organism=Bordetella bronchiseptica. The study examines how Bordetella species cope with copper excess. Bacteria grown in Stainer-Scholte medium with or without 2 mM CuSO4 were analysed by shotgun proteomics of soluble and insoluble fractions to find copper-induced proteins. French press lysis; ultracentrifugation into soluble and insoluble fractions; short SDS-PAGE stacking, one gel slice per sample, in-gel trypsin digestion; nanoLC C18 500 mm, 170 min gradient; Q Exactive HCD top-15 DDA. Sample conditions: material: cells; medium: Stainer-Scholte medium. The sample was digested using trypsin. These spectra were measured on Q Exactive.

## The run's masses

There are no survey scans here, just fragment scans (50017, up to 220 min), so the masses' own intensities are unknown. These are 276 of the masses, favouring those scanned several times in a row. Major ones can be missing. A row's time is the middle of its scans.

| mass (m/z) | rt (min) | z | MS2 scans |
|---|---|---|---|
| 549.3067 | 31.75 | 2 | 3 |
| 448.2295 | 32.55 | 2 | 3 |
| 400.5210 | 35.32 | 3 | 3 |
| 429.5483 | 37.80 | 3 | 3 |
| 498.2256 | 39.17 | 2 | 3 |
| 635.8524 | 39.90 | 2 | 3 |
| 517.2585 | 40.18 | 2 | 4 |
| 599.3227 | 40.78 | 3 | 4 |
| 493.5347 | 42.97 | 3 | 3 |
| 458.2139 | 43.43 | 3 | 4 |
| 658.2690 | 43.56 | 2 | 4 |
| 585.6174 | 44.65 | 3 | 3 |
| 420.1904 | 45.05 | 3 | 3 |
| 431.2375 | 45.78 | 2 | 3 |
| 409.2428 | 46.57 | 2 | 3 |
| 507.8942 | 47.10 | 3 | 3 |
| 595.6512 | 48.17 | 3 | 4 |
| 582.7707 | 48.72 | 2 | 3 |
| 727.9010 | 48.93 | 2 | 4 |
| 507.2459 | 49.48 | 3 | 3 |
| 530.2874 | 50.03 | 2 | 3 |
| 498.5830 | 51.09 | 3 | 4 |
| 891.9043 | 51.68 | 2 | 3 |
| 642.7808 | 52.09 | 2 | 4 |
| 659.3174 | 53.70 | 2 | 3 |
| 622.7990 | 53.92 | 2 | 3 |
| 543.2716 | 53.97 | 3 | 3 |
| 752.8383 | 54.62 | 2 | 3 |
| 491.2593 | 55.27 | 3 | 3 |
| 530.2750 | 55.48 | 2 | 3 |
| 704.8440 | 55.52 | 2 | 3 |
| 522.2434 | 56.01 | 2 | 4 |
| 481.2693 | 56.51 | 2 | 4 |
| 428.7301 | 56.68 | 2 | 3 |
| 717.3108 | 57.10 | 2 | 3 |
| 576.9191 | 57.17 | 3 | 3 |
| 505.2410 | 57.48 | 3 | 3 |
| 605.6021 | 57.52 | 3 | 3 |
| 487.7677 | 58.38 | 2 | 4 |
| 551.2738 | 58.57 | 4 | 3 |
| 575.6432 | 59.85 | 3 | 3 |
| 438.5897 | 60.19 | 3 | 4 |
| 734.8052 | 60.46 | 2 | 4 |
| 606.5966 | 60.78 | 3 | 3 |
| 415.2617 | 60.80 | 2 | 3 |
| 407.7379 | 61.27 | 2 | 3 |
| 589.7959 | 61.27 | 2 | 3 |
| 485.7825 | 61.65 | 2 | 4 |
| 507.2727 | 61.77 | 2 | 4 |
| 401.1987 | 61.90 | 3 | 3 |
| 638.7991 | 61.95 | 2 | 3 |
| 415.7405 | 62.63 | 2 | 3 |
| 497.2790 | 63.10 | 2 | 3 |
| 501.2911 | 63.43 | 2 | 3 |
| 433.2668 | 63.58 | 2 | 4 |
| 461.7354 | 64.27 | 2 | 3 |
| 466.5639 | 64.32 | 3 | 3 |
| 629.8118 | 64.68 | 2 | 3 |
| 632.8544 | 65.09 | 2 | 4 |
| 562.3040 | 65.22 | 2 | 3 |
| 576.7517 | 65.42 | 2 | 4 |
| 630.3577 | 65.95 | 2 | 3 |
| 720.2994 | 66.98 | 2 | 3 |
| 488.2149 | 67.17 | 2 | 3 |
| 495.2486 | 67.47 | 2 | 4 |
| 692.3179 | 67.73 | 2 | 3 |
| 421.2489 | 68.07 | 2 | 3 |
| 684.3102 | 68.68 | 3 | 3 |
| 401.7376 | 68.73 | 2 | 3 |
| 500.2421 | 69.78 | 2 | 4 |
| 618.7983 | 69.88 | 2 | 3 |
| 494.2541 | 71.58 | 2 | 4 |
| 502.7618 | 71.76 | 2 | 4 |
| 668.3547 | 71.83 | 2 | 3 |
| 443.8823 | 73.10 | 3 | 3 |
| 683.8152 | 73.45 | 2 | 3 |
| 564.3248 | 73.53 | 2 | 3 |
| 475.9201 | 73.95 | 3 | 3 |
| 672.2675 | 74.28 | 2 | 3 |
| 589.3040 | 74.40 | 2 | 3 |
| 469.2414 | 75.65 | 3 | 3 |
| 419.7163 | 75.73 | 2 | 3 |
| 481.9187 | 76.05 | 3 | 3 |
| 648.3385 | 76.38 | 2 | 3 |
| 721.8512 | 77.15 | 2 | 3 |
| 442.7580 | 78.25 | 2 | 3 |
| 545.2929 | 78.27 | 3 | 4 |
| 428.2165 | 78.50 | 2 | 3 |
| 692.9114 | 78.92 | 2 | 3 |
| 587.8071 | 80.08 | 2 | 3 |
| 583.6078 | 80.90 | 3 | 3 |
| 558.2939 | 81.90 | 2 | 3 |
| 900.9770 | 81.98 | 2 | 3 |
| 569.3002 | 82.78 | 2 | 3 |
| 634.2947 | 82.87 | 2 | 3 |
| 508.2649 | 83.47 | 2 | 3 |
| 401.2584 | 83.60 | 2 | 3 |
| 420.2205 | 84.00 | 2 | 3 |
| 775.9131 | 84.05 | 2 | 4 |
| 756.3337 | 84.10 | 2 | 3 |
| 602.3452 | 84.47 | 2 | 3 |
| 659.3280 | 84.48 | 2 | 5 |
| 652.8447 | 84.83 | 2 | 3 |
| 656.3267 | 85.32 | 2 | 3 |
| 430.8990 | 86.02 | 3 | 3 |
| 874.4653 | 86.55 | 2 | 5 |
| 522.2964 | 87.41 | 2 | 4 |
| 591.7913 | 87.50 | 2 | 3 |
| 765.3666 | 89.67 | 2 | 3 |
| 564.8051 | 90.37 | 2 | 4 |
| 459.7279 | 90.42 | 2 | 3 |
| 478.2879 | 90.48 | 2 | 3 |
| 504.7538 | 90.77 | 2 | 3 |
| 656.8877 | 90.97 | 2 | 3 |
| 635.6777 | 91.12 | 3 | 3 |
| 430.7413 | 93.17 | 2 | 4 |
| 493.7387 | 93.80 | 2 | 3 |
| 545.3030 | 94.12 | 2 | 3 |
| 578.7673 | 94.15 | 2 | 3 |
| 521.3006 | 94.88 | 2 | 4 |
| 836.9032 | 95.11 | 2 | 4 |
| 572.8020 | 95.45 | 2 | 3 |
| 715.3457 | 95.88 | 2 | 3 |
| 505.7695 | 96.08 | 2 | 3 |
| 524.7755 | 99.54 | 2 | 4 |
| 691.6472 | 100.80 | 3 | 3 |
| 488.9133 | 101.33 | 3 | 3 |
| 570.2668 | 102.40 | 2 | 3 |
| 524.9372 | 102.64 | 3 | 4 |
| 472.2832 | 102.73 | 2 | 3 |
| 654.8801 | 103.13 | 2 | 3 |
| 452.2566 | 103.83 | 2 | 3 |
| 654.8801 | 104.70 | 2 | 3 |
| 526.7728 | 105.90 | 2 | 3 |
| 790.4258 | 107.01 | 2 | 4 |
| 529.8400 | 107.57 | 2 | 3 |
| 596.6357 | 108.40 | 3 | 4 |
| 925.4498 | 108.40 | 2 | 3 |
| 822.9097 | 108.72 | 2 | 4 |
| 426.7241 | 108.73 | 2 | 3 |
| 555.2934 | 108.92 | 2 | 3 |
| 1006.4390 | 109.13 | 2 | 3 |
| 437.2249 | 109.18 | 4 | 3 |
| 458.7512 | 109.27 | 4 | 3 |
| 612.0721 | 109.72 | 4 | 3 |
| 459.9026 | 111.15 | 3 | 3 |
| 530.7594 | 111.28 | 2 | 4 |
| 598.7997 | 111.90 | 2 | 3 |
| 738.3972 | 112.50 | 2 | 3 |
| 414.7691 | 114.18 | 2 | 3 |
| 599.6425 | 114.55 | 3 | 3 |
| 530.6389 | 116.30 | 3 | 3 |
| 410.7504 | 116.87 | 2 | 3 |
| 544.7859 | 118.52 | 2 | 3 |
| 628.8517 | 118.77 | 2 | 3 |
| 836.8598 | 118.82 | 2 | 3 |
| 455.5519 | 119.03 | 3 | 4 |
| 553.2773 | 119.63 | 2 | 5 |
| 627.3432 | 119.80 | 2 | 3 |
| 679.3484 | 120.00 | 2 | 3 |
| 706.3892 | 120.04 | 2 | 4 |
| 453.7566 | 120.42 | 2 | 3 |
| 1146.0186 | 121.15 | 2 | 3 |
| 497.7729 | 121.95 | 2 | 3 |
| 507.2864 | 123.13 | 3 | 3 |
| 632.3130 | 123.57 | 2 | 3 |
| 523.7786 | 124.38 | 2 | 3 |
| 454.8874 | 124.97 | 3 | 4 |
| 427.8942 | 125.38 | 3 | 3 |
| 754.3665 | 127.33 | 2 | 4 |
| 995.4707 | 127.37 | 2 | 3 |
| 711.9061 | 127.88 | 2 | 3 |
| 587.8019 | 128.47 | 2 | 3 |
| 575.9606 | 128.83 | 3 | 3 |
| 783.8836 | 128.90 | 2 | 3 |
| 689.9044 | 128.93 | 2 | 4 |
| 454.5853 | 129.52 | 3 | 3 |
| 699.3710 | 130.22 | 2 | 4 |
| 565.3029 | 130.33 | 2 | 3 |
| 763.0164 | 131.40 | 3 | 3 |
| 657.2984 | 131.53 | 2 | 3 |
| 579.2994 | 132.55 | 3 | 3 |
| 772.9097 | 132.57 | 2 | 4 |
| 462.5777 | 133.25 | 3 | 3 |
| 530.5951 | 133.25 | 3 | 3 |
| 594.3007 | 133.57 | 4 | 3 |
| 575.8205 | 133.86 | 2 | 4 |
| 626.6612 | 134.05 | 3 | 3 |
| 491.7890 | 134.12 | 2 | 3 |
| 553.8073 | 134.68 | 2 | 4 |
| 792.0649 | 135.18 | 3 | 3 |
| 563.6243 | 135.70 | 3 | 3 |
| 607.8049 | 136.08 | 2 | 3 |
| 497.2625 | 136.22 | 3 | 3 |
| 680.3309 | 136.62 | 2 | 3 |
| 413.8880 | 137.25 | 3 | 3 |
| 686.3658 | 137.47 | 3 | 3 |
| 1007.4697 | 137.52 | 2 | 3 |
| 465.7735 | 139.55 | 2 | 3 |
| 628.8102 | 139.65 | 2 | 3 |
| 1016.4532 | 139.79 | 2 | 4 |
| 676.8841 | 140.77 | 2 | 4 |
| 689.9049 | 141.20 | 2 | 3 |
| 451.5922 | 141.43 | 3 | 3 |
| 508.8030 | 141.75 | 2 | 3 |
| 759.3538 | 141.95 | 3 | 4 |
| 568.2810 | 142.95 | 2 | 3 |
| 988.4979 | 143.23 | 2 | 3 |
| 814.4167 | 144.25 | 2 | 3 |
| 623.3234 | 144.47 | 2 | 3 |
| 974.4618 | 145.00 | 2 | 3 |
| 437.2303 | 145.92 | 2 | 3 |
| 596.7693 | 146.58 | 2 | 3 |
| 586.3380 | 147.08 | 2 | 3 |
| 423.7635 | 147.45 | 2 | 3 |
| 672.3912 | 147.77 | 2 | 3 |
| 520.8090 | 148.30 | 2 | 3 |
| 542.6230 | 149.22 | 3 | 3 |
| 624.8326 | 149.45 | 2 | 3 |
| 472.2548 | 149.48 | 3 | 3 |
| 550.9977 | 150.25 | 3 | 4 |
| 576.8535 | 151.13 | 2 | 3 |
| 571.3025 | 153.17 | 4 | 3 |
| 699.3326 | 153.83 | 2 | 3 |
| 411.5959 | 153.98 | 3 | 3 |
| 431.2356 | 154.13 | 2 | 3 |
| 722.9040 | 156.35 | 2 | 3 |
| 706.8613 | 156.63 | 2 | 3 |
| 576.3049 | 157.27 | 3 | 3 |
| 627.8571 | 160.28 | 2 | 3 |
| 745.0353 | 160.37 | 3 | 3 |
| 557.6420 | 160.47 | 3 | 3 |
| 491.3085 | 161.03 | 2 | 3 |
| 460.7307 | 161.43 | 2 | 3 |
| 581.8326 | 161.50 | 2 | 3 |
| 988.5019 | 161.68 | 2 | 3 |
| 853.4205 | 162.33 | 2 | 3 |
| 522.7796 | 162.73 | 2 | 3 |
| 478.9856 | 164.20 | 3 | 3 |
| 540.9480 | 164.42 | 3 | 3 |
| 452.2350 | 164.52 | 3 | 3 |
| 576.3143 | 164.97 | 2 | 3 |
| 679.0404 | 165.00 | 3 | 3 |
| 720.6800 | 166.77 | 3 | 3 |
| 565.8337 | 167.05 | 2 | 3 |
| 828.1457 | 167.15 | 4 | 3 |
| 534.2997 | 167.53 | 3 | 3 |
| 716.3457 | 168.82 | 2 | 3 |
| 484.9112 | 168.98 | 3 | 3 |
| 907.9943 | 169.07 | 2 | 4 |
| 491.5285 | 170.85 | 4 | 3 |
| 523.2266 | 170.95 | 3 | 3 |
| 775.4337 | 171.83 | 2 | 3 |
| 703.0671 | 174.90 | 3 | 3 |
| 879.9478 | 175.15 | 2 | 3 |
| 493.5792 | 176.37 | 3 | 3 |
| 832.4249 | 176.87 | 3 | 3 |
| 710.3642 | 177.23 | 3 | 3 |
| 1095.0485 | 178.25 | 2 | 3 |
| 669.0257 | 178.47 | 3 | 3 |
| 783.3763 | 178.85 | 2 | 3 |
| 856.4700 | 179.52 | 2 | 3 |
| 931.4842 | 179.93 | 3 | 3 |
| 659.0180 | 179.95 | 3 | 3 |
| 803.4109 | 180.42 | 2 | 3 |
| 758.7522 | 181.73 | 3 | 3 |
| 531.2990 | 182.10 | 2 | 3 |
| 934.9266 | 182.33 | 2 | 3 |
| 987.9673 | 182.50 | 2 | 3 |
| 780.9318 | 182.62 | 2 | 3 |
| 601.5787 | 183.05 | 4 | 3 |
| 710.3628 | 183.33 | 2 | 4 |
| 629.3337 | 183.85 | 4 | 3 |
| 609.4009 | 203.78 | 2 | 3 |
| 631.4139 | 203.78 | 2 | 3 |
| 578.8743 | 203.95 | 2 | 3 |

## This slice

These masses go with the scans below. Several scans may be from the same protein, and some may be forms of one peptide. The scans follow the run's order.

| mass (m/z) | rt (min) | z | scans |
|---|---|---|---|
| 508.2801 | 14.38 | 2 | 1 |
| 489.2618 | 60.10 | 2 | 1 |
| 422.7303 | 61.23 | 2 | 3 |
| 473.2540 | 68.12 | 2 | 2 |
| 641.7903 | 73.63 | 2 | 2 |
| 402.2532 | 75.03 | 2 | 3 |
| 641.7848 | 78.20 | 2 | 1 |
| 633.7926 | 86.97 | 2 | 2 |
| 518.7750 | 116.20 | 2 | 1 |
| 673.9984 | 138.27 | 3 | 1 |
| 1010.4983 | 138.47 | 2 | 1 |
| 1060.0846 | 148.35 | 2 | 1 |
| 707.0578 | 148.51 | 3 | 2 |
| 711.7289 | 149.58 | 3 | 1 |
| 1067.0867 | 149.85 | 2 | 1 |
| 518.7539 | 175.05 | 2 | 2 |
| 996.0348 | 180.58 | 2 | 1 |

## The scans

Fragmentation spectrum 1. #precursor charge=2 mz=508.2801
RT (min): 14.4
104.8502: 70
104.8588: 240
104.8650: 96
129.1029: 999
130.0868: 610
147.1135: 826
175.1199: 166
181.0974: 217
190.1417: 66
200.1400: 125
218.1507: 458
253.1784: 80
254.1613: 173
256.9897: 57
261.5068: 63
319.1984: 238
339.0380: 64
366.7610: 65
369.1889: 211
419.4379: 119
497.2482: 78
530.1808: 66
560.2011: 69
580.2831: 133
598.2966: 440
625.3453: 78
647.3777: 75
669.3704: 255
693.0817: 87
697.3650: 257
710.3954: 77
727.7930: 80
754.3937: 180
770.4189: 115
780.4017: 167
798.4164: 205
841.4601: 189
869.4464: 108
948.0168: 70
Matched peaks: 147.11 y1 +K; 218.15 y2 +A; 319.20 y3 +T; 647.38 y7; 254.16 b2 +RP; 369.19 b3 +D; 497.25 b5 +GA; 598.30 b6 +T; 697.37 b7 +V; 798.42 b8 +T; 869.45 b9 +A; 129.10 y1-H2O; 130.09 y1-NH3; 200.14 y2-H2O; 580.28 b6-H2O; 780.40 b8-H2O; 669.37 a7; 770.42 a8; 841.46 a9
Peptide call: RPDGATVTAK
Estimated confidence: 99%
Next best: none in contention

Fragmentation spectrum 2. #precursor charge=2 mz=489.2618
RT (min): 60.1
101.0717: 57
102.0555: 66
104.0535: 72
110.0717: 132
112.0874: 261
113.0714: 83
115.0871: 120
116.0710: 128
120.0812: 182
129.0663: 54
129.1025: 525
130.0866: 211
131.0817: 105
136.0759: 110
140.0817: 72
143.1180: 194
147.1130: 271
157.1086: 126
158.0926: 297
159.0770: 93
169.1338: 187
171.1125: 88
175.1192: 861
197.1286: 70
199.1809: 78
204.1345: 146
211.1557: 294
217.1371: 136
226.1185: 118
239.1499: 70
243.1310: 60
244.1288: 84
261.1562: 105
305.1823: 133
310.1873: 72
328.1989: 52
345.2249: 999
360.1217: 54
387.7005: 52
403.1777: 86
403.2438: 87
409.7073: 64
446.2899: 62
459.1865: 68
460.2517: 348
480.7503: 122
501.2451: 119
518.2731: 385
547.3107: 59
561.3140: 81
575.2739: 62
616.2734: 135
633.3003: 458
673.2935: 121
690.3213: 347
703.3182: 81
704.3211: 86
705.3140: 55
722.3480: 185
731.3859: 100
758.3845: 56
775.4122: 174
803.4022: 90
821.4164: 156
Matched peaks: 175.12 y1 +R; 345.22 y3 +GI; 460.25 y4 +D; 575.27 y5 +D; 722.35 y6 +F; 821.42 y7 +V; 403.24 b3 +RVF; 518.27 b4 +D; 633.30 b5 +D; 690.32 b6 +G; 803.40 b7 +I; 157.11 y1-H2O; 158.09 y1-NH3; 328.20 y3-NH3; 705.31 y6-NH3; 239.15 b2-NH3; 501.25 b4-NH3; 616.27 b5-NH3; 673.29 b6-NH3; 775.41 a7; 480.75 precursor-NH3(2+); 143.12 int. GI-CO; 171.11 int. GI; 112.09 immonium R-NH3; 120.08 immonium F
Peptide call: RVFDDGIR
Estimated confidence: 99%
Next best: none in contention
Looks chimeric with: RMDKGDVIIETGK/3 at m/z 487.93, with 147.11 y1; 204.13 y2; 305.18 y3; 403.18 b3; 547.31 y5; 703.32 b6

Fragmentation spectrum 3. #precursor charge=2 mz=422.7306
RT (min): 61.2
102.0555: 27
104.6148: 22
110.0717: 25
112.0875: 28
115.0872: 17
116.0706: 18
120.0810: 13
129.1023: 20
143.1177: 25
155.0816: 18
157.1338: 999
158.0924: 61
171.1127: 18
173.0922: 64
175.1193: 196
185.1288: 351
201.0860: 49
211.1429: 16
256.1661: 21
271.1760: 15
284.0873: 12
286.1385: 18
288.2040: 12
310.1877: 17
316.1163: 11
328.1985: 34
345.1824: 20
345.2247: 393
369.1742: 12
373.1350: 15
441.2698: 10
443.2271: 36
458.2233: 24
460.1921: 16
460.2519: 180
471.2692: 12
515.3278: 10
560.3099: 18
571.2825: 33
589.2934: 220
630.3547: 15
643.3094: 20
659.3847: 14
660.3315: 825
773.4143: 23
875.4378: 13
Matched peaks: 175.12 y1 +R; 288.20 y2 +L; 345.22 y3 +G; 460.25 y4 +D; 589.29 y5 +E; 660.33 y6 +A; 773.41 y7 +L; 185.13 b2 +AL; 256.17 b3 +A; 158.09 y1-NH3; 271.18 y2-NH3; 328.20 y3-NH3; 443.23 y4-NH3; 571.28 y5-H2O; 643.31 y6-NH3; 157.13 a2; 143.12 int. GL-CO; 171.11 int. GL; 173.09 int. AE-CO; 201.09 int. AE; 286.14 int. DGL; 316.12 int. AED; 373.14 int. AEDG; 102.06 immonium E; 112.09 immonium R-NH3
Peptide call: ALAEDGLR
Estimated confidence: 99%
Next best: none in contention

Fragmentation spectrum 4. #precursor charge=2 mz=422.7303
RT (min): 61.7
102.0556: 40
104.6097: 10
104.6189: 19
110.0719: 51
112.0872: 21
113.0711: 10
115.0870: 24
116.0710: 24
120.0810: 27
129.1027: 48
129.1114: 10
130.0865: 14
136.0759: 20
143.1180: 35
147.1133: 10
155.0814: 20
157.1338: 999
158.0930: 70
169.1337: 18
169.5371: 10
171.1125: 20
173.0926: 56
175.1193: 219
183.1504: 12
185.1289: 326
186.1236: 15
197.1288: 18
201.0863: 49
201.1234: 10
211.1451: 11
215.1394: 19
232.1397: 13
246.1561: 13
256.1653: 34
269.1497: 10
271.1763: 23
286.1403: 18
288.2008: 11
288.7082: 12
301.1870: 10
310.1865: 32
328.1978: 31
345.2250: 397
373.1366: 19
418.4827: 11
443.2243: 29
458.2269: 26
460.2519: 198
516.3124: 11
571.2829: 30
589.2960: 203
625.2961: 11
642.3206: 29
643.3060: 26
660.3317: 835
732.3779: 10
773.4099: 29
The same precursor as scan 3. Recurring here: that scan's b3, y1, y2, y3, y4, y5, y6 and y7.
Matched peaks: 175.12 y1 +R; 288.20 y2 +L; 345.23 y3 +G; 460.25 y4 +D; 589.30 y5 +E; 660.33 y6 +A; 773.41 y7 +L; 185.13 b2 +AL; 256.17 b3 +A; 158.09 y1-NH3; 271.18 y2-NH3; 328.20 y3-NH3; 443.22 y4-NH3; 571.28 y5-H2O; 642.32 y6-H2O; 643.31 y6-NH3; 157.13 a2; 143.12 int. GL-CO; 171.11 int. GL; 173.09 int. AE-CO; 201.09 int. AE; 286.14 int. DGL; 373.14 int. AEDG; 102.06 immonium E; 112.09 immonium R-NH3
Peptide call: ALAEDGLR
Estimated confidence: 99%
Next best: none in contention

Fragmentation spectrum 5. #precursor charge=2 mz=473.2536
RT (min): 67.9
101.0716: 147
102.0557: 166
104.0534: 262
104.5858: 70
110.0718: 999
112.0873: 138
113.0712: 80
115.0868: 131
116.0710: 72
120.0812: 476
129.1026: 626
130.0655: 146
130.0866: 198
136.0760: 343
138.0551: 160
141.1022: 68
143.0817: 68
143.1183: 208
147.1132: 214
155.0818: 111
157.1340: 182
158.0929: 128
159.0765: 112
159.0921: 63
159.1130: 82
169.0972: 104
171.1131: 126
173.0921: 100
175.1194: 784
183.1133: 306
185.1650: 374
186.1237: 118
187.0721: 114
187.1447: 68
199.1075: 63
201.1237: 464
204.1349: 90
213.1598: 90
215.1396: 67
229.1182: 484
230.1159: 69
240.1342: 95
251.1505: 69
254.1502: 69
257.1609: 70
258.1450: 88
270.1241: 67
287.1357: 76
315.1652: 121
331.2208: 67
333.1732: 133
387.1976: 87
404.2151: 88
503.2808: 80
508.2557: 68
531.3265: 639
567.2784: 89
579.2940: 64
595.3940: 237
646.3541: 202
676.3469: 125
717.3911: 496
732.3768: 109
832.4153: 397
Matched peaks: 175.12 y1 +R; 531.33 y5; 646.35 y6 +D; 717.39 y7 +A; 832.42 y8 +D; 229.12 b2 +LD; 158.09 y1-NH3; 257.16 y2-NH3; 315.17 y6-NH3(2+); 201.12 a2; 240.13 int. GTV-H2O; 258.15 int. GTV; 112.09 immonium R-NH3
Peptide call: LDADGTVVR
Estimated confidence: 99%
Next best: none in contention

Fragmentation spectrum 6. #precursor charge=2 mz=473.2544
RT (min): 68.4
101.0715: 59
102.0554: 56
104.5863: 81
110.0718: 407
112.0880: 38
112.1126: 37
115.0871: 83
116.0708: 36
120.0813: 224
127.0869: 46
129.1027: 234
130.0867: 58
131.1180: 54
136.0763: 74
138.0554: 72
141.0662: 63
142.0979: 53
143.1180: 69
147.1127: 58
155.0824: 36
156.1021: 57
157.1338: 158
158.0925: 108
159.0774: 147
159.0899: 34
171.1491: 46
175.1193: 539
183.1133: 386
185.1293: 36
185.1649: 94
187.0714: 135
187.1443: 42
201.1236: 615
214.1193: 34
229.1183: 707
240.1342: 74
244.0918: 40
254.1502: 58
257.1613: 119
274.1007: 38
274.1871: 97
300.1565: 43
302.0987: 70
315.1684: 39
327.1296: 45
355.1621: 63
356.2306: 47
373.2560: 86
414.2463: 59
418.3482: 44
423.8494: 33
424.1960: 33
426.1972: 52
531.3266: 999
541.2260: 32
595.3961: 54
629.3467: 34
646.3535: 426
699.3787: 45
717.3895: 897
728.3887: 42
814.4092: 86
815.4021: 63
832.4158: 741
The same precursor as scan 5. Shared peaks include that scan's b2, y1, y5, y6, y7 and y8.
Matched peaks: 175.12 y1 +R; 274.19 y2 +V; 373.26 y3 +V; 531.33 y5 +GT; 646.35 y6 +D; 717.39 y7 +A; 832.42 y8 +D; 229.12 b2 +LD; 300.16 b3 +A; 158.09 y1-NH3; 257.16 y2-NH3; 356.23 y3-NH3; 315.17 y6-NH3(2+); 699.38 y7-H2O; 814.41 y8-H2O; 201.12 a2; 141.07 int. GT-H2O; 159.08 int. GT; 187.07 int. DA; 244.09 int. ADG; 302.10 int. DAD; 112.09 immonium R-NH3
Peptide call: LDADGTVVR
Estimated confidence: 99%
Next best: none in contention

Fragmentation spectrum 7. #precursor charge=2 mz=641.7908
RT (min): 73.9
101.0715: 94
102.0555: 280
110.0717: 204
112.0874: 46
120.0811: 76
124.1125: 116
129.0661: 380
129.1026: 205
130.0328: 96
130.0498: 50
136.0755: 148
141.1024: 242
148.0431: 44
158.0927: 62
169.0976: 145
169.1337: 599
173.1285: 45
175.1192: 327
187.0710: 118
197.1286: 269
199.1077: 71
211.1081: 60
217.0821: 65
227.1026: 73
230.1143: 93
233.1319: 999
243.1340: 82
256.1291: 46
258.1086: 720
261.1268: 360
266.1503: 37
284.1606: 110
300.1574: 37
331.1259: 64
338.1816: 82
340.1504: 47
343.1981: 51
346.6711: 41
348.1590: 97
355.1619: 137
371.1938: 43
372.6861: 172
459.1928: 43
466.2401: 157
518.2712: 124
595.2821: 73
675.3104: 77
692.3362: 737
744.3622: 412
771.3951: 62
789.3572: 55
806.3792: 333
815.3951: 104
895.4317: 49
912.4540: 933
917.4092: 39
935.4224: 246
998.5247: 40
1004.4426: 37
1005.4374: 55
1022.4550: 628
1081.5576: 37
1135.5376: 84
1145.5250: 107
Matched peaks: 175.12 y1 +R; 338.18 y2 +Y; 466.24 y3 +Q; 595.28 y4 +E; 692.34 y5 +P; 346.67 y5(2+); 806.38 y6 +N; 935.42 y7 +E; 1022.46 y8 +S; 1135.54 y9 +L; 261.13 b2 +M[Oxidation]L; 348.16 b3 +S; 158.09 y1-NH3; 675.31 y5-NH3; 789.36 y6-NH3; 917.41 y7-H2O; 1004.44 y8-H2O; 197.13 b2-CH4SO; 284.16 b3-CH4SO; 459.19 b4-H2O; 233.13 a2; 199.11 int. PE-CO; 217.08 int. SE; 227.10 int. PE; 331.13 int. SEN; 355.16 int. PEQ; 101.07 immonium Q; 102.06 immonium E; 112.09 immonium R-NH3; 136.08 immonium Y
Peptide call: M[Oxidation]LSENPEQYR
Estimated confidence: 99%
Next best: none in contention
Looks chimeric with: AGELPAPEANGTR/2 at m/z 641.82, with 129.07 b2; 258.11 b3; 371.19 b4; 518.27 y5; 744.36 y7; 815.40 y8; 912.45 y9

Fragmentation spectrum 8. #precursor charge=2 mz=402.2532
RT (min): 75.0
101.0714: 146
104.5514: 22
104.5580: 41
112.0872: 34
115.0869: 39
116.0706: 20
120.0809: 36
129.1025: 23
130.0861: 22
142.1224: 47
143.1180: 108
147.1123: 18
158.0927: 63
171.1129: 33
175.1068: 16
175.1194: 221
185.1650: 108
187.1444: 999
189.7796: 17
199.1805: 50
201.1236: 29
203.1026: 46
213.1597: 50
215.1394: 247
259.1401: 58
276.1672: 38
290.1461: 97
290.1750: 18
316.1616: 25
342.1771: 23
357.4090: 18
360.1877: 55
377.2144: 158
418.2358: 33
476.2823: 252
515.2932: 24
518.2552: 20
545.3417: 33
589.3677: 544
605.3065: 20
Matched peaks: 175.12 y1 +R; 276.17 y2 +T; 377.21 y3 +T; 476.28 y4 +V; 589.37 y5 +L; 215.14 b2 +TL; 158.09 y1-NH3; 259.14 y2-NH3; 360.19 y3-NH3; 187.14 a2; 175.11 int. TT-CO; 185.17 int. LV-CO; 201.12 int. VT; 203.10 int. TT; 213.16 int. LV; 112.09 immonium R-NH3
Peptide call: TLLVTTR
Estimated confidence: 98%
Next best: none in contention

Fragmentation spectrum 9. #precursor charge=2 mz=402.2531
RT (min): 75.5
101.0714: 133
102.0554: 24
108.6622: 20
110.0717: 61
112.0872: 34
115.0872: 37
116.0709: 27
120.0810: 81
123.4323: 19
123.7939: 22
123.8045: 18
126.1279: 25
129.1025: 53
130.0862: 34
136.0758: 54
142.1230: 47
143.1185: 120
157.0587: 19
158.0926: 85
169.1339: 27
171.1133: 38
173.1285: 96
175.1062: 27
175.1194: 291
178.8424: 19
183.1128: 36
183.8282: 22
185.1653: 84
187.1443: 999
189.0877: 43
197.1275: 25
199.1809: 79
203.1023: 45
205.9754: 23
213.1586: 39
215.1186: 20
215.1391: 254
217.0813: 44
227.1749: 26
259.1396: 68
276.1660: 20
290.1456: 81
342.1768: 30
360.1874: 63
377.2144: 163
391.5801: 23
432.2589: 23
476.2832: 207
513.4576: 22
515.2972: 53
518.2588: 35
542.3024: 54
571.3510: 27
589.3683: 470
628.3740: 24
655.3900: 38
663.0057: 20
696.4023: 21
Same precursor as scan 8. Recurring here: that scan's b2, y1, y2, y3, y4 and y5.
Matched peaks: 175.12 y1 +R; 276.17 y2 +T; 377.21 y3 +T; 476.28 y4 +V; 589.37 y5 +L; 215.14 b2 +TL; 158.09 y1-NH3; 259.14 y2-NH3; 360.19 y3-NH3; 571.35 y5-H2O; 197.13 b2-H2O; 187.14 a2; 175.11 int. TT-CO; 185.17 int. LV-CO; 199.18 int. LL-CO; 203.10 int. TT; 213.16 int. LV; 227.17 int. LL; 112.09 immonium R-NH3
Peptide call: TLLVTTR
Estimated confidence: 99%
Next best: none in contention

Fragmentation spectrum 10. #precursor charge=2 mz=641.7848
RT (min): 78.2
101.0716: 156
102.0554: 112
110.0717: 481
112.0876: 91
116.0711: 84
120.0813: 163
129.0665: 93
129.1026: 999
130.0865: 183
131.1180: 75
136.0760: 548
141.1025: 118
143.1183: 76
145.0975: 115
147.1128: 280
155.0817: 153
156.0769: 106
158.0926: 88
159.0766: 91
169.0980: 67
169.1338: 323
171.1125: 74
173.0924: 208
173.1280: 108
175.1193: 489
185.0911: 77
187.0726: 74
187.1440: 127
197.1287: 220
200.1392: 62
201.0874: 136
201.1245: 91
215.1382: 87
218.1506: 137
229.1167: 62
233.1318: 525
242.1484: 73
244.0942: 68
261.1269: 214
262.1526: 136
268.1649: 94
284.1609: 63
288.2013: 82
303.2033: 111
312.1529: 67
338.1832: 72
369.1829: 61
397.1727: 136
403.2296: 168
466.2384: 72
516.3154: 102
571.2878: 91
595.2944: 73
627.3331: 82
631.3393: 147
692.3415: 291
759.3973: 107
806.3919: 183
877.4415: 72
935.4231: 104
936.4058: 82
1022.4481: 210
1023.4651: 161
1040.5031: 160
Same precursor as scan 7, but 4 min later. The peaks in common include that scan's y1, y2, y3, y4, y5, y6, y7 and y8.
Matched peaks: 175.12 y1 +R; 338.18 y2 +Y; 466.24 y3 +Q; 595.29 y4 +E; 692.34 y5 +P; 806.39 y6 +N; 935.42 y7 +E; 1022.45 y8 +S; 261.13 b2 +M[Oxidation]L; 158.09 y1-NH3; 197.13 b2-CH4SO; 284.16 b3-CH4SO; 233.13 a2; 101.07 immonium Q; 102.06 immonium E; 112.09 immonium R-NH3; 136.08 immonium Y
Peptide call: M[Oxidation]LSENPEQYR
Estimated confidence: 90%
Next best: none in contention

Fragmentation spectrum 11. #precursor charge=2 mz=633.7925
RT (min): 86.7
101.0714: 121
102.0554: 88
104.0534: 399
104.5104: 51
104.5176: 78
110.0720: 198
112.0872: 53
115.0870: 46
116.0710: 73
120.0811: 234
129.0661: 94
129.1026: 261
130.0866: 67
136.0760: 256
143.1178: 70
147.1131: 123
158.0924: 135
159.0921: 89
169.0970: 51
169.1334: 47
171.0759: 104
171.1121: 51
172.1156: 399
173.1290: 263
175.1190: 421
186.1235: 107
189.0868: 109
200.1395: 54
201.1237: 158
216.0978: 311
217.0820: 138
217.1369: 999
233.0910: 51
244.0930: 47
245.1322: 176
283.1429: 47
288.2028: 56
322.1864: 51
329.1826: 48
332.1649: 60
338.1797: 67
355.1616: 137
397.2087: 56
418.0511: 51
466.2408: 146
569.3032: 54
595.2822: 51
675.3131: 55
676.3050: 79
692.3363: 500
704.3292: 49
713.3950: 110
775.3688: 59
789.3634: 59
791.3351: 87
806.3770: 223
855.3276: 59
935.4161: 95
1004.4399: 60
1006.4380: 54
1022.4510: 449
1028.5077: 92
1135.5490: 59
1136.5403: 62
Relative to scan 10, this peptide measures about 15.98 Da lighter. Recurring here: that scan's y1, y2, y3, y4, y5, y6, y7 and y8.
Matched peaks: 175.12 y1 +R; 338.18 y2 +Y; 466.24 y3 +Q; 595.28 y4 +E; 692.34 y5 +P; 806.38 y6 +N; 935.42 y7 +E; 1022.45 y8 +S; 1135.55 y9 +L; 245.13 b2 +ML; 332.16 b3 +S; 158.09 y1-NH3; 675.31 y5-NH3; 789.36 y6-NH3; 1004.44 y8-H2O; 217.14 a2; 173.13 int. LS-CO; 189.09 int. SE-CO; 201.12 int. LS; 216.10 int. EN-CO; 217.08 int. SE; 244.09 int. EN; 355.16 int. PEQ; 101.07 immonium Q; 102.06 immonium E; 104.05 immonium M; 112.09 immonium R-NH3; 136.08 immonium Y
Peptide call: MLSENPEQYR
Estimated confidence: 99%
Next best: none in contention

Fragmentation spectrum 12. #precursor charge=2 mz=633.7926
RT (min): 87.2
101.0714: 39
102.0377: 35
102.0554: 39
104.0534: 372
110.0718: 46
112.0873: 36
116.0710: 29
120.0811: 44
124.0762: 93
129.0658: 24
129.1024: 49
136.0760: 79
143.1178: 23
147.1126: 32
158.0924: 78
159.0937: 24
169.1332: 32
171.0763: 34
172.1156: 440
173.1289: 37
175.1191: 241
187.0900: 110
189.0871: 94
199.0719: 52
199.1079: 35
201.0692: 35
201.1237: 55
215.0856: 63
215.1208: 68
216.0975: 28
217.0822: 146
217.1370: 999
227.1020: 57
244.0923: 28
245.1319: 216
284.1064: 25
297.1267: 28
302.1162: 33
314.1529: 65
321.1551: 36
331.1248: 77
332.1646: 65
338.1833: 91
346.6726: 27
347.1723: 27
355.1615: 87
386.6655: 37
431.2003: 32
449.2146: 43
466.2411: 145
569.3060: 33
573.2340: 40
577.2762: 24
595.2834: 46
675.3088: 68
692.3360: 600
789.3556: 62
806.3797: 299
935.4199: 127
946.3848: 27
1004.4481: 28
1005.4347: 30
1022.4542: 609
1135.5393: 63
Same precursor as scan 11. The peaks in common include scan 11's y2, y3, y4, y5, y6, y7, y8 and y9.
Matched peaks: 175.12 y1 +R; 338.18 y2 +Y; 466.24 y3 +Q; 595.28 y4 +E; 692.34 y5 +P; 346.67 y5(2+); 806.38 y6 +N; 935.42 y7 +E; 1022.45 y8 +S; 1135.54 y9 +L; 245.13 b2 +ML; 332.16 b3 +S; 158.09 y1-NH3; 321.16 y2-NH3; 449.21 y3-NH3; 577.28 y4-H2O; 675.31 y5-NH3; 789.36 y6-NH3; 1004.45 y8-H2O; 1005.43 y8-NH3; 314.15 b3-H2O; 217.14 a2; 173.13 int. LS-CO; 189.09 int. SE-CO; 199.07 int. SE-H2O; 199.11 int. PE-CO; 201.12 int. LS; 216.10 int. EN-CO; 217.08 int. SE; 227.10 int. PE; 244.09 int. EN; 331.12 int. SEN; 355.16 int. PEQ; 101.07 immonium Q; 102.06 immonium E; 104.05 immonium M; 112.09 immonium R-NH3; 136.08 immonium Y; 159.09 y1-NH3 iso1
Peptide call: MLSENPEQYR
Estimated confidence: 99%
Next best: none in contention

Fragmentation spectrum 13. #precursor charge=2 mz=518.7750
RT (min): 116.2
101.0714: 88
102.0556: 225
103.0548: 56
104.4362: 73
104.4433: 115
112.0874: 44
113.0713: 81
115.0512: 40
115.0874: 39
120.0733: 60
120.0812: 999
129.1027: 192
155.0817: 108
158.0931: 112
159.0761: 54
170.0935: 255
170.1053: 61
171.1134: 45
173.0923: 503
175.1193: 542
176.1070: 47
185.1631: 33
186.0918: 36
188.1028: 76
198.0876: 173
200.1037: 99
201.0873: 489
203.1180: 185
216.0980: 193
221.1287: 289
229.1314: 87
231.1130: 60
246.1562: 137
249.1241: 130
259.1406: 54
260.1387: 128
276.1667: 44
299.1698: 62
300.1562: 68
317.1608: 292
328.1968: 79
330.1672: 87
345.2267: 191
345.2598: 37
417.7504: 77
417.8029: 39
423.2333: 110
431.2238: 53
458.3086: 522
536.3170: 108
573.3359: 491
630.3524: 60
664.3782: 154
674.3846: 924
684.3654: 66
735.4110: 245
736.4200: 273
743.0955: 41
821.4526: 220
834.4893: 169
Matched peaks: 175.12 y1 +R; 246.16 y2 +A; 345.23 y3 +V; 458.31 y4 +I; 573.34 y5 +D; 674.38 y6 +T; 821.45 y7 +F; 115.05 b2 +GG; 216.10 b3 +T; 158.09 y1-NH3; 229.13 y2-NH3; 328.20 y3-NH3; 198.09 b3-H2O; 188.10 a3; 159.08 int. GT; 171.11 int. VA; 221.13 int. TF-CO; 231.11 int. TF-H2O; 249.12 int. TF; 330.17 int. TDI; 112.09 immonium R-NH3; 120.08 immonium F
Peptide call: GGTFTDIVAR
Estimated confidence: 99%
Next best: none in contention

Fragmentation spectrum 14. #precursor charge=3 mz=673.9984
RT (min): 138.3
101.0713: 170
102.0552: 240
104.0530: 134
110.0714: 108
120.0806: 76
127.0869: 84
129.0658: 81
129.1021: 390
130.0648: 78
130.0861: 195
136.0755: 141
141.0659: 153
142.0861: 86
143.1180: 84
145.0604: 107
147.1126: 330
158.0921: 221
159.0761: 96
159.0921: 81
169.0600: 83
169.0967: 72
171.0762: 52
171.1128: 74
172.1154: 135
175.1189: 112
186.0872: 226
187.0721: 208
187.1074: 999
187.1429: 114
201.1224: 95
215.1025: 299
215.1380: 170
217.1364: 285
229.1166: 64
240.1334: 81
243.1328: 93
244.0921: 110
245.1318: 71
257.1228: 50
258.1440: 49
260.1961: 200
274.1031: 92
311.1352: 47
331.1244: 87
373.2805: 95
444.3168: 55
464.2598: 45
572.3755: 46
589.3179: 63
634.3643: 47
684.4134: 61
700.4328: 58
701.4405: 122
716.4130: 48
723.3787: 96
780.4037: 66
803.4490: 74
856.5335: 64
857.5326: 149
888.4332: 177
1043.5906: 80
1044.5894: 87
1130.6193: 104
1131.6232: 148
Compared with scan 12, the neutral mass is about 753.40 Da heavier. Recurring here: scan 12's b2 and y1. Moved by the same mass, divided by the ion's charge: that scan's y5(2+) to 723.38 (y13(2+) here).
Matched peaks: 175.12 y1 +R; 723.38 y13(2+); 780.40 y14(2+) +N; 888.43 y16(2+) +SE; 245.13 b2 +ML; 158.09 y1-NH3; 217.14 a2; 101.07 immonium Q; 102.06 immonium E; 104.05 immonium M; 136.08 immonium Y
Peptide call: MLSENPEQYRDAAVAGIR
Estimated confidence: 60%
Next best: none in contention

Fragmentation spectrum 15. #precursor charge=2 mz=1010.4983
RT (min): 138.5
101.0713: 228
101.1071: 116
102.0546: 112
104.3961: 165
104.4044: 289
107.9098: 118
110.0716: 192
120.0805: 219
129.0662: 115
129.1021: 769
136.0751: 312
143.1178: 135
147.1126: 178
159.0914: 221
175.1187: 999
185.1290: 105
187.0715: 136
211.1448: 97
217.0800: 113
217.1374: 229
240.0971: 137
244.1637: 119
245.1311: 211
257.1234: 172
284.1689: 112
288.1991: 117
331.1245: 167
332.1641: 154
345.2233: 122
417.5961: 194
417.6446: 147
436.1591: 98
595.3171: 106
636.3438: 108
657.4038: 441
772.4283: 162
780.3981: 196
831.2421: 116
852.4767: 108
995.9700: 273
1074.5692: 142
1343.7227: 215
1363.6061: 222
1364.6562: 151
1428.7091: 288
Compared with scan 12, the neutral mass is about 753.41 Da heavier. Recurring here: that scan's b2, b3 and y1.
Matched peaks: 175.12 y1 +R; 288.20 y2 +I; 345.22 y3 +G; 657.40 y7; 772.43 y8 +D; 780.40 y14(2+); 245.13 b2 +ML; 332.16 b3 +S; 1074.57 y10-NH3; 1428.71 y13-NH3; 217.14 a2; 331.12 int. SEN; 101.07 immonium Q; 102.05 immonium E; 136.08 immonium Y
Peptide call: MLSENPEQYRDAAVAGIR
Estimated confidence: 90%
Next best: none in contention

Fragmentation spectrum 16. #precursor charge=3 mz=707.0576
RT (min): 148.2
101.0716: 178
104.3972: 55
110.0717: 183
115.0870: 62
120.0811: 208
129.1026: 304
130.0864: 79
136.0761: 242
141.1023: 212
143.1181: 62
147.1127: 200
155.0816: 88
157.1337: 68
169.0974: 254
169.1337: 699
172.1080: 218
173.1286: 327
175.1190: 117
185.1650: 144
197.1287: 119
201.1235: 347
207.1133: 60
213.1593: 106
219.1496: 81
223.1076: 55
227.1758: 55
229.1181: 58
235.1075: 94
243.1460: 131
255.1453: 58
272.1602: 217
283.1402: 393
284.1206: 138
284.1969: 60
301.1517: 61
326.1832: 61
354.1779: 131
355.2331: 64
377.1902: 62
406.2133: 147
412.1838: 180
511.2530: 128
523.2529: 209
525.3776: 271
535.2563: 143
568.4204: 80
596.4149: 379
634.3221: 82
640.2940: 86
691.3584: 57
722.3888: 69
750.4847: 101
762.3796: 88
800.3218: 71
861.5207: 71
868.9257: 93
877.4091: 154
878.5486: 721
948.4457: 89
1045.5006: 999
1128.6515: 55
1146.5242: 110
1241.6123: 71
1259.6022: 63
Matched peaks: 147.11 y1 +K; 406.21 y3 +C[Carbamidomethyl]V; 535.26 y4 +E; 634.32 y5 +V; 762.38 y6 +Q; 877.41 y7 +D; 948.45 y8 +A; 1045.50 y9 +P; 523.25 y9(2+); 1241.61 y11 +PV; 525.38 b5; 596.41 b6 +A; 750.48 b8 +PG; 878.55 b9 +Q; 129.10 y1-H2O; 130.09 y1-NH3; 169.13 b3-H2O(2+); 861.52 b9-NH3; 568.42 a6; 141.10 int. AP-CO; 155.08 int. PG; 169.10 int. AP; 197.13 int. PV; 201.12 int. VE-CO; 227.18 int. LL; 229.12 int. VE; 283.14 int. PGQ; 284.20 int. LLG; 354.18 int. APGQ; 355.23 int. LGIA; 412.18 int. PADQ; 511.25 int. PADQV; 640.29 int. PADQVE; 101.07 immonium Q
Peptide call: KLLGIAPGQPVPADQVEC[Carbamidomethyl]VK
Estimated confidence: 99%
Next best: none in contention

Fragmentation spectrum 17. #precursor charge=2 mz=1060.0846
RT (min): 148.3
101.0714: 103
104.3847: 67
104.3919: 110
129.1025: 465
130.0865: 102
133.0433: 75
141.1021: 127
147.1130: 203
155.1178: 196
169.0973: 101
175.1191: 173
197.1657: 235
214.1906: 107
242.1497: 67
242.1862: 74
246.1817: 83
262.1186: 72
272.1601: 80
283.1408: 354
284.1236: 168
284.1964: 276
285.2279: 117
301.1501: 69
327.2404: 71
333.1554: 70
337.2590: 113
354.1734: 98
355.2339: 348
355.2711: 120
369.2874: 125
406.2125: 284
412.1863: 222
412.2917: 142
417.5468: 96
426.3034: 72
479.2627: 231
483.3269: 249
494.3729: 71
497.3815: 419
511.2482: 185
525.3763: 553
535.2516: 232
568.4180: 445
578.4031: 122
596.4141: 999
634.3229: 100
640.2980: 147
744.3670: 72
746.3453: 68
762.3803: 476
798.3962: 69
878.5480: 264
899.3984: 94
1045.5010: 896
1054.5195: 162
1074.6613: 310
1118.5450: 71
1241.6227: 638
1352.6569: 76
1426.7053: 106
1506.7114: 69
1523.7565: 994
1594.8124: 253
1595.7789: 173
Same neutral mass as scan 16, in a different charge state and at about the same time. Recurring here: scan 16's b9, y1, y3, y4, y5, y6, y9 and y11.
Matched peaks: 147.11 y1 +K; 246.18 y2 +V; 406.21 y3 +C[Carbamidomethyl]; 535.25 y4 +E; 634.32 y5 +V; 762.38 y6 +Q; 1045.50 y9 +PAD; 1241.62 y11 +PV; 1426.71 y13 +GQ; 1523.76 y14 +P; 242.19 b2 +KL; 355.27 b3 +L; 412.29 b4 +G; 525.38 b5 +I; 596.41 b6 +A; 878.55 b9 +PGQ; 1074.66 b11 +PV; 129.10 y1-H2O; 130.09 y1-NH3; 744.37 y6-H2O; 1352.66 y12-NH3; 337.26 b3-H2O; 578.40 b6-H2O; 214.19 a2; 497.38 a5; 568.42 a6; 141.10 int. AP-CO; 169.10 int. AP; 242.15 int. GIA; 283.14 int. PGQ; 284.12 int. PAD; 284.20 int. LLG; 355.23 int. LGIA; 412.19 int. PADQ; 479.26 int. PGQPV; 511.25 int. PADQV; 640.30 int. PADQVE; 101.07 immonium Q; 133.04 immonium C(cam)
Peptide call: KLLGIAPGQPVPADQVEC[Carbamidomethyl]VK
Estimated confidence: 99%
Next best: none in contention

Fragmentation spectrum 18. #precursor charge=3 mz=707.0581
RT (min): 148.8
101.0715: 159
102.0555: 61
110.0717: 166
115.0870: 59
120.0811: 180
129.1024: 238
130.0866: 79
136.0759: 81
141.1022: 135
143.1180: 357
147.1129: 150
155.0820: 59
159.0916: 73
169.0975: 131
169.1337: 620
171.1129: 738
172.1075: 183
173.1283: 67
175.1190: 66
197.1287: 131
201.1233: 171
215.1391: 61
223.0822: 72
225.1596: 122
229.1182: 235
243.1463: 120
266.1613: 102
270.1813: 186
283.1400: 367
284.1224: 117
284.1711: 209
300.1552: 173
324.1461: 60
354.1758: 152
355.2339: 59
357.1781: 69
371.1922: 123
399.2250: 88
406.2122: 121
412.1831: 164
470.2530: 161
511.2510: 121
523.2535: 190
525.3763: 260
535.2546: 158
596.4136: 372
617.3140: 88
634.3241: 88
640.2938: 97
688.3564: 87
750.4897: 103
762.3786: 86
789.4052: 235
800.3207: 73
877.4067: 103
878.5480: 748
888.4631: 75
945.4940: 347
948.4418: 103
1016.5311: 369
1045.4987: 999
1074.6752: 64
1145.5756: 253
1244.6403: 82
The same precursor as scan 16. The peaks in common include that scan's y3, y4, y5, y6, y7, y8, y9 and y9(2+).
Matched peaks: 147.11 y1 +K; 406.21 y3 +C[Carbamidomethyl]V; 535.25 y4 +E; 634.32 y5 +V; 762.38 y6 +Q; 877.41 y7 +D; 948.44 y8 +A; 1045.50 y9 +P; 523.25 y9(2+); 525.38 b5; 596.41 b6 +A; 750.49 b8 +PG; 878.55 b9 +Q; 1074.68 b11 +PV; 129.10 y1-H2O; 130.09 y1-NH3; 225.16 b2-NH3; 169.13 b3-H2O(2+); 283.14 int. PGQ; 284.12 int. PAD; 354.18 int. APGQ; 355.23 int. LGIA; 357.18 int. QVE; 412.18 int. PADQ; 511.25 int. PADQV; 640.29 int. PADQVE; 101.07 immonium Q; 102.06 immonium E
Peptide call: KLLGIAPGQPVPADQVEC[Carbamidomethyl]VK
Estimated confidence: 99%
Next best: none in contention
Looks chimeric with: VAVEAGVTAFWHK/2 at m/z 707.88, with 171.11 b2; 270.18 b3; 284.17 y2; 399.23 b4; 470.25 y3; 688.36 y5; 789.41 y6; 945.49 y8; 1016.53 y9; 1145.58 y10; 1244.64 y11

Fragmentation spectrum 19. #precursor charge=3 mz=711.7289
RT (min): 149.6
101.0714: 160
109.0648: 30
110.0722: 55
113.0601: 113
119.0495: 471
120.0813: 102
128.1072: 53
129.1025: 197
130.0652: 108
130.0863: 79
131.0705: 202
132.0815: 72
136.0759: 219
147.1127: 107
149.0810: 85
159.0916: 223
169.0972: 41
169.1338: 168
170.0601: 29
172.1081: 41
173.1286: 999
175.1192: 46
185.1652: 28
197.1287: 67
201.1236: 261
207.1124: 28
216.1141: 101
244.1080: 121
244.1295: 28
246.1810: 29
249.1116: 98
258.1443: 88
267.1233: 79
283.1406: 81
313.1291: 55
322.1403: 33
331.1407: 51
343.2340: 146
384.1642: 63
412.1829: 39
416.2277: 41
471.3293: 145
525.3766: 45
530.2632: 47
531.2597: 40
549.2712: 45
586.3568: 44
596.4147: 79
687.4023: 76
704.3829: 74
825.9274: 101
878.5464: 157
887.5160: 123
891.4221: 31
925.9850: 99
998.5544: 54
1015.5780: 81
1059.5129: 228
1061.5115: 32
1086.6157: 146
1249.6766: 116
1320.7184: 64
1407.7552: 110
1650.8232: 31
Matched peaks: 147.11 y1 +K; 246.18 y2 +V; 549.27 y4 +EC[Propionamide]; 891.42 y7 +DQV; 1059.51 y9 +PA; 530.26 y9(2+); 525.38 b5; 596.41 b6 +A; 878.55 b9 +PGQ; 129.10 y1-H2O; 130.09 y1-NH3; 531.26 y4-H2O; 169.13 b3-H2O(2+); 101.07 immonium Q
Peptide call: KLLGIAPGQPVPADQVEC[Propionamide]VK
Estimated confidence: 40%
Next best: none in contention

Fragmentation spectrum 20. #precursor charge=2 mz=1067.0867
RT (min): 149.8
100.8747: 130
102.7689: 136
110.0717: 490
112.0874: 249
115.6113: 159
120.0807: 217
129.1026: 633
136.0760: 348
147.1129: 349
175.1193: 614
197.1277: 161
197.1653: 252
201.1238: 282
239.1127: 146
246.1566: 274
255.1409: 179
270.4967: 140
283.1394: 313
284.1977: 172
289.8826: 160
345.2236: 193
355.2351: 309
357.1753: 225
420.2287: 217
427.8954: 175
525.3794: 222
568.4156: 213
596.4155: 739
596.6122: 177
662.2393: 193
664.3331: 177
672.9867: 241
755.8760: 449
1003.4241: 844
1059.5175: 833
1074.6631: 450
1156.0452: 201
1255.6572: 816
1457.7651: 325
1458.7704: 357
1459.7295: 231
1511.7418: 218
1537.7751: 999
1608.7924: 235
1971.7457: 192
Matched peaks: 147.11 y1 +K; 420.23 y3 +C[Propionamide]V; 1059.52 y9; 1255.66 y11 +PV; 1537.78 y14 +PGQ; 1608.79 y15 +A; 525.38 b5; 596.42 b6 +A; 1074.66 b11; 129.10 y1-H2O; 568.42 a6; 283.14 int. PGQ; 284.20 int. LLG; 355.24 int. LGIA; 357.18 int. QVE
Peptide call: KLLGIAPGQPVPADQVEC[Propionamide]VK
Estimated confidence: 40%
Next best: none in contention

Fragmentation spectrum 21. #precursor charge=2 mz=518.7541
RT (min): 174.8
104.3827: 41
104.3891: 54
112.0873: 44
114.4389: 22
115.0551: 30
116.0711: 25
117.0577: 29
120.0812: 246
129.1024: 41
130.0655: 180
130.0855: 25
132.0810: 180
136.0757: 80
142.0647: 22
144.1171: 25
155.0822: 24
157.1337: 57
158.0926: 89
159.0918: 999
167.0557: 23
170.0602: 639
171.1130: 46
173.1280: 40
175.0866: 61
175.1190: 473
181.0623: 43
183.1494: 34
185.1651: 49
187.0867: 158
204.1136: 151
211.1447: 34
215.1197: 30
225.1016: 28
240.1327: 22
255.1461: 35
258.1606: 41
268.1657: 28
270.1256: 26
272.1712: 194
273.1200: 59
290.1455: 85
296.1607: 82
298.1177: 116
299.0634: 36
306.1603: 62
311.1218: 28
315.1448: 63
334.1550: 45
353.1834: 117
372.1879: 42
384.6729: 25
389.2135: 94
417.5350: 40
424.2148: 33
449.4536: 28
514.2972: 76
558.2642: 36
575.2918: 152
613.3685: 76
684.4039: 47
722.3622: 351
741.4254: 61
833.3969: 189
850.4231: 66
Matched peaks: 175.12 y1 +R; 290.15 y2 +D; 389.21 y3 +V; 575.29 y4 +W; 722.36 y5 +F; 850.42 y6 +Q; 315.14 b2 +WQ; 158.09 y1-NH3; 273.12 y2-NH3; 372.19 y3-NH3; 558.26 y4-NH3; 833.40 y6-NH3; 298.12 b2-NH3; 306.16 int. FW-CO; 334.16 int. FW; 112.09 immonium R-NH3; 120.08 immonium F; 159.09 immonium W
Peptide call: WQFWVDR
Estimated confidence: 99%
Next best: none in contention

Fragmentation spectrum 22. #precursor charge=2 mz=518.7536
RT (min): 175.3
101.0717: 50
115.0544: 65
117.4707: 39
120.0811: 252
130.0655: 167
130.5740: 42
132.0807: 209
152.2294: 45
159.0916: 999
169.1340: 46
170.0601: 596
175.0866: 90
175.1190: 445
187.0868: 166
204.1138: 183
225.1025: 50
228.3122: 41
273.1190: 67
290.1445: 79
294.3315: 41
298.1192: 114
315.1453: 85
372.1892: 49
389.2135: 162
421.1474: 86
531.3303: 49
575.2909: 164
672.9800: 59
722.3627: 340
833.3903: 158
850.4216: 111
The same precursor as scan 21. Recurring here: that scan's b2, y1, y2, y3, y4, y5 and y6.
Matched peaks: 175.12 y1 +R; 290.14 y2 +D; 389.21 y3 +V; 575.29 y4 +W; 722.36 y5 +F; 850.42 y6 +Q; 315.15 b2 +WQ; 273.12 y2-NH3; 372.19 y3-NH3; 833.39 y6-NH3; 298.12 b2-NH3; 101.07 immonium Q; 120.08 immonium F; 159.09 immonium W
Peptide call: WQFWVDR
Estimated confidence: 99%
Next best: none in contention

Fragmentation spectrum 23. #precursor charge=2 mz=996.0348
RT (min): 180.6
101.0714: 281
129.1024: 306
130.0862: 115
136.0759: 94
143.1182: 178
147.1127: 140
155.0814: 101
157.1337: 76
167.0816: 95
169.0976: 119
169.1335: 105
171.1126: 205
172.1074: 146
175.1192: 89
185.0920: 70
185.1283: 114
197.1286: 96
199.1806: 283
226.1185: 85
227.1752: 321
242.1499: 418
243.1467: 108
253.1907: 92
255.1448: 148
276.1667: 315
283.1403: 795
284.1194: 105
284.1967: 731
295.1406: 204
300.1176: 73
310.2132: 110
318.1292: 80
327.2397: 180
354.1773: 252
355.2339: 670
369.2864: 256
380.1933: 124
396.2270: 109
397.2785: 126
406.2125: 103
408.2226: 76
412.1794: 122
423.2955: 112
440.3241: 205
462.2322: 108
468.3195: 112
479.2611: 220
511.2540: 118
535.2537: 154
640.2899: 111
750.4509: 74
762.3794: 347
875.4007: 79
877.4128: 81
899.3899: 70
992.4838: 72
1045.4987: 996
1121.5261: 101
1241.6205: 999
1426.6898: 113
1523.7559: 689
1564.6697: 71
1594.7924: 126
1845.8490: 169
Against scan 16, this peptide measures about 128.10 Da lighter. Recurring here: that scan's y1, y3, y4, y6, y7, y9 and y11. Shifted by that mass: that scan's b5 to 397.28 (b4 here), b6 to 468.32 (b5 here), b9 to 750.45 (b8 here).
Matched peaks: 147.11 y1 +K; 406.21 y3 +C[Carbamidomethyl]V; 535.25 y4 +E; 762.38 y6 +QV; 877.41 y7 +D; 1045.50 y9 +PA; 1241.62 y11 +PV; 1426.69 y13 +GQ; 1523.76 y14 +P; 1594.79 y15 +A; 227.18 b2 +LL; 284.20 b3 +G; 397.28 b4 +I; 468.32 b5 +A; 750.45 b8 +PGQ; 129.10 y1-H2O; 130.09 y1-NH3; 199.18 a2; 369.29 a4; 440.32 a5; 143.12 int. LG-CO; 155.08 int. PG; 157.13 int. IA-CO; 169.10 int. AP; 169.13 int. PV-CO; 171.11 int. LG; 185.13 int. IA; 197.13 int. PV; 226.12 int. QP; 242.15 int. GIA; 283.14 int. PGQ; 354.18 int. APGQ; 355.23 int. LGIA; 380.19 int. PGQP; 412.18 int. PADQ; 479.26 int. PGQPV; 511.25 int. PADQV; 640.29 int. PADQVE; 101.07 immonium Q
Peptide call: LLGIAPGQPVPADQVEC[Carbamidomethyl]VK
Estimated confidence: 99%
Next best: none in contention

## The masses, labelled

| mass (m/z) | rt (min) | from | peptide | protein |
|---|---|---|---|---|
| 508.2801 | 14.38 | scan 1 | RPDGATVTAK | Hydantoinase B/oxoprolinase (A0ABR4RJK1) |
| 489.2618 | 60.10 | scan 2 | RVFDDGIR | Hydantoinase B/oxoprolinase (A0ABR4RJK1) |
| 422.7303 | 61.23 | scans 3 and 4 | ALAEDGLR | Hydantoinase B/oxoprolinase (A0ABR4RJK1) |
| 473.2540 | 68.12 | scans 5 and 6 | LDADGTVVR | Hydantoinase B/oxoprolinase (A0ABR4RJK1) |
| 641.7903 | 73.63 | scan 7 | M[Oxidation]LSENPEQYR | Hydantoinase B/oxoprolinase (A0ABR4RJK1) |
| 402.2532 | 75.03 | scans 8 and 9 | TLLVTTR | Hydantoinase B/oxoprolinase (A0ABR4RJK1) |
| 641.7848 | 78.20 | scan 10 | M[Oxidation]LSENPEQYR | Hydantoinase B/oxoprolinase (A0ABR4RJK1) |
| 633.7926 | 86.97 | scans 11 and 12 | MLSENPEQYR | Hydantoinase B/oxoprolinase (A0ABR4RJK1) |
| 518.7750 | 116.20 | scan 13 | GGTFTDIVAR | Hydantoinase B/oxoprolinase (A0ABR4RJK1) |
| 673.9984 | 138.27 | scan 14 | MLSENPEQYRDAAVAGIR (uncertain) | Hydantoinase B/oxoprolinase (A0ABR4RJK1), if the peptide is right |
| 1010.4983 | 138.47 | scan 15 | MLSENPEQYRDAAVAGIR | Hydantoinase B/oxoprolinase (A0ABR4RJK1) |
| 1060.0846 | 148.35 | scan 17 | KLLGIAPGQPVPADQVEC[Carbamidomethyl]VK | Hydantoinase B/oxoprolinase (A0ABR4RJK1) |
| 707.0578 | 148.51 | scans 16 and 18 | KLLGIAPGQPVPADQVEC[Carbamidomethyl]VK | Hydantoinase B/oxoprolinase (A0ABR4RJK1) |
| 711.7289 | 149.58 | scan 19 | KLLGIAPGQPVPADQVEC[Propionamide]VK (only a guess) | Hydantoinase B/oxoprolinase (A0ABR4RJK1), if the peptide is right |
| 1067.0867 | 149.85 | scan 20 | KLLGIAPGQPVPADQVEC[Propionamide]VK (only a guess) | Hydantoinase B/oxoprolinase (A0ABR4RJK1), if the peptide is right |
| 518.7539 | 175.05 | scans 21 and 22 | WQFWVDR | Hydantoinase B/oxoprolinase (A0ABR4RJK1) |
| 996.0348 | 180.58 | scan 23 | LLGIAPGQPVPADQVEC[Carbamidomethyl]VK | Hydantoinase B/oxoprolinase (A0ABR4RJK1) |

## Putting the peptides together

- Scans 1, 2, 3, 4, 5, 6, 7, 8, 9, 10, 11, 12, 13, 15, 16, 17, 18, 21, 22 and 23: 11 peptides of Hydantoinase B/oxoprolinase (L490_2794, A0ABR4RJK1). These scans cover residues 3-67, 85-91, 129-145 and 150-157 of its 1207 residues. Scans 14, 19 and 20 may belong here too.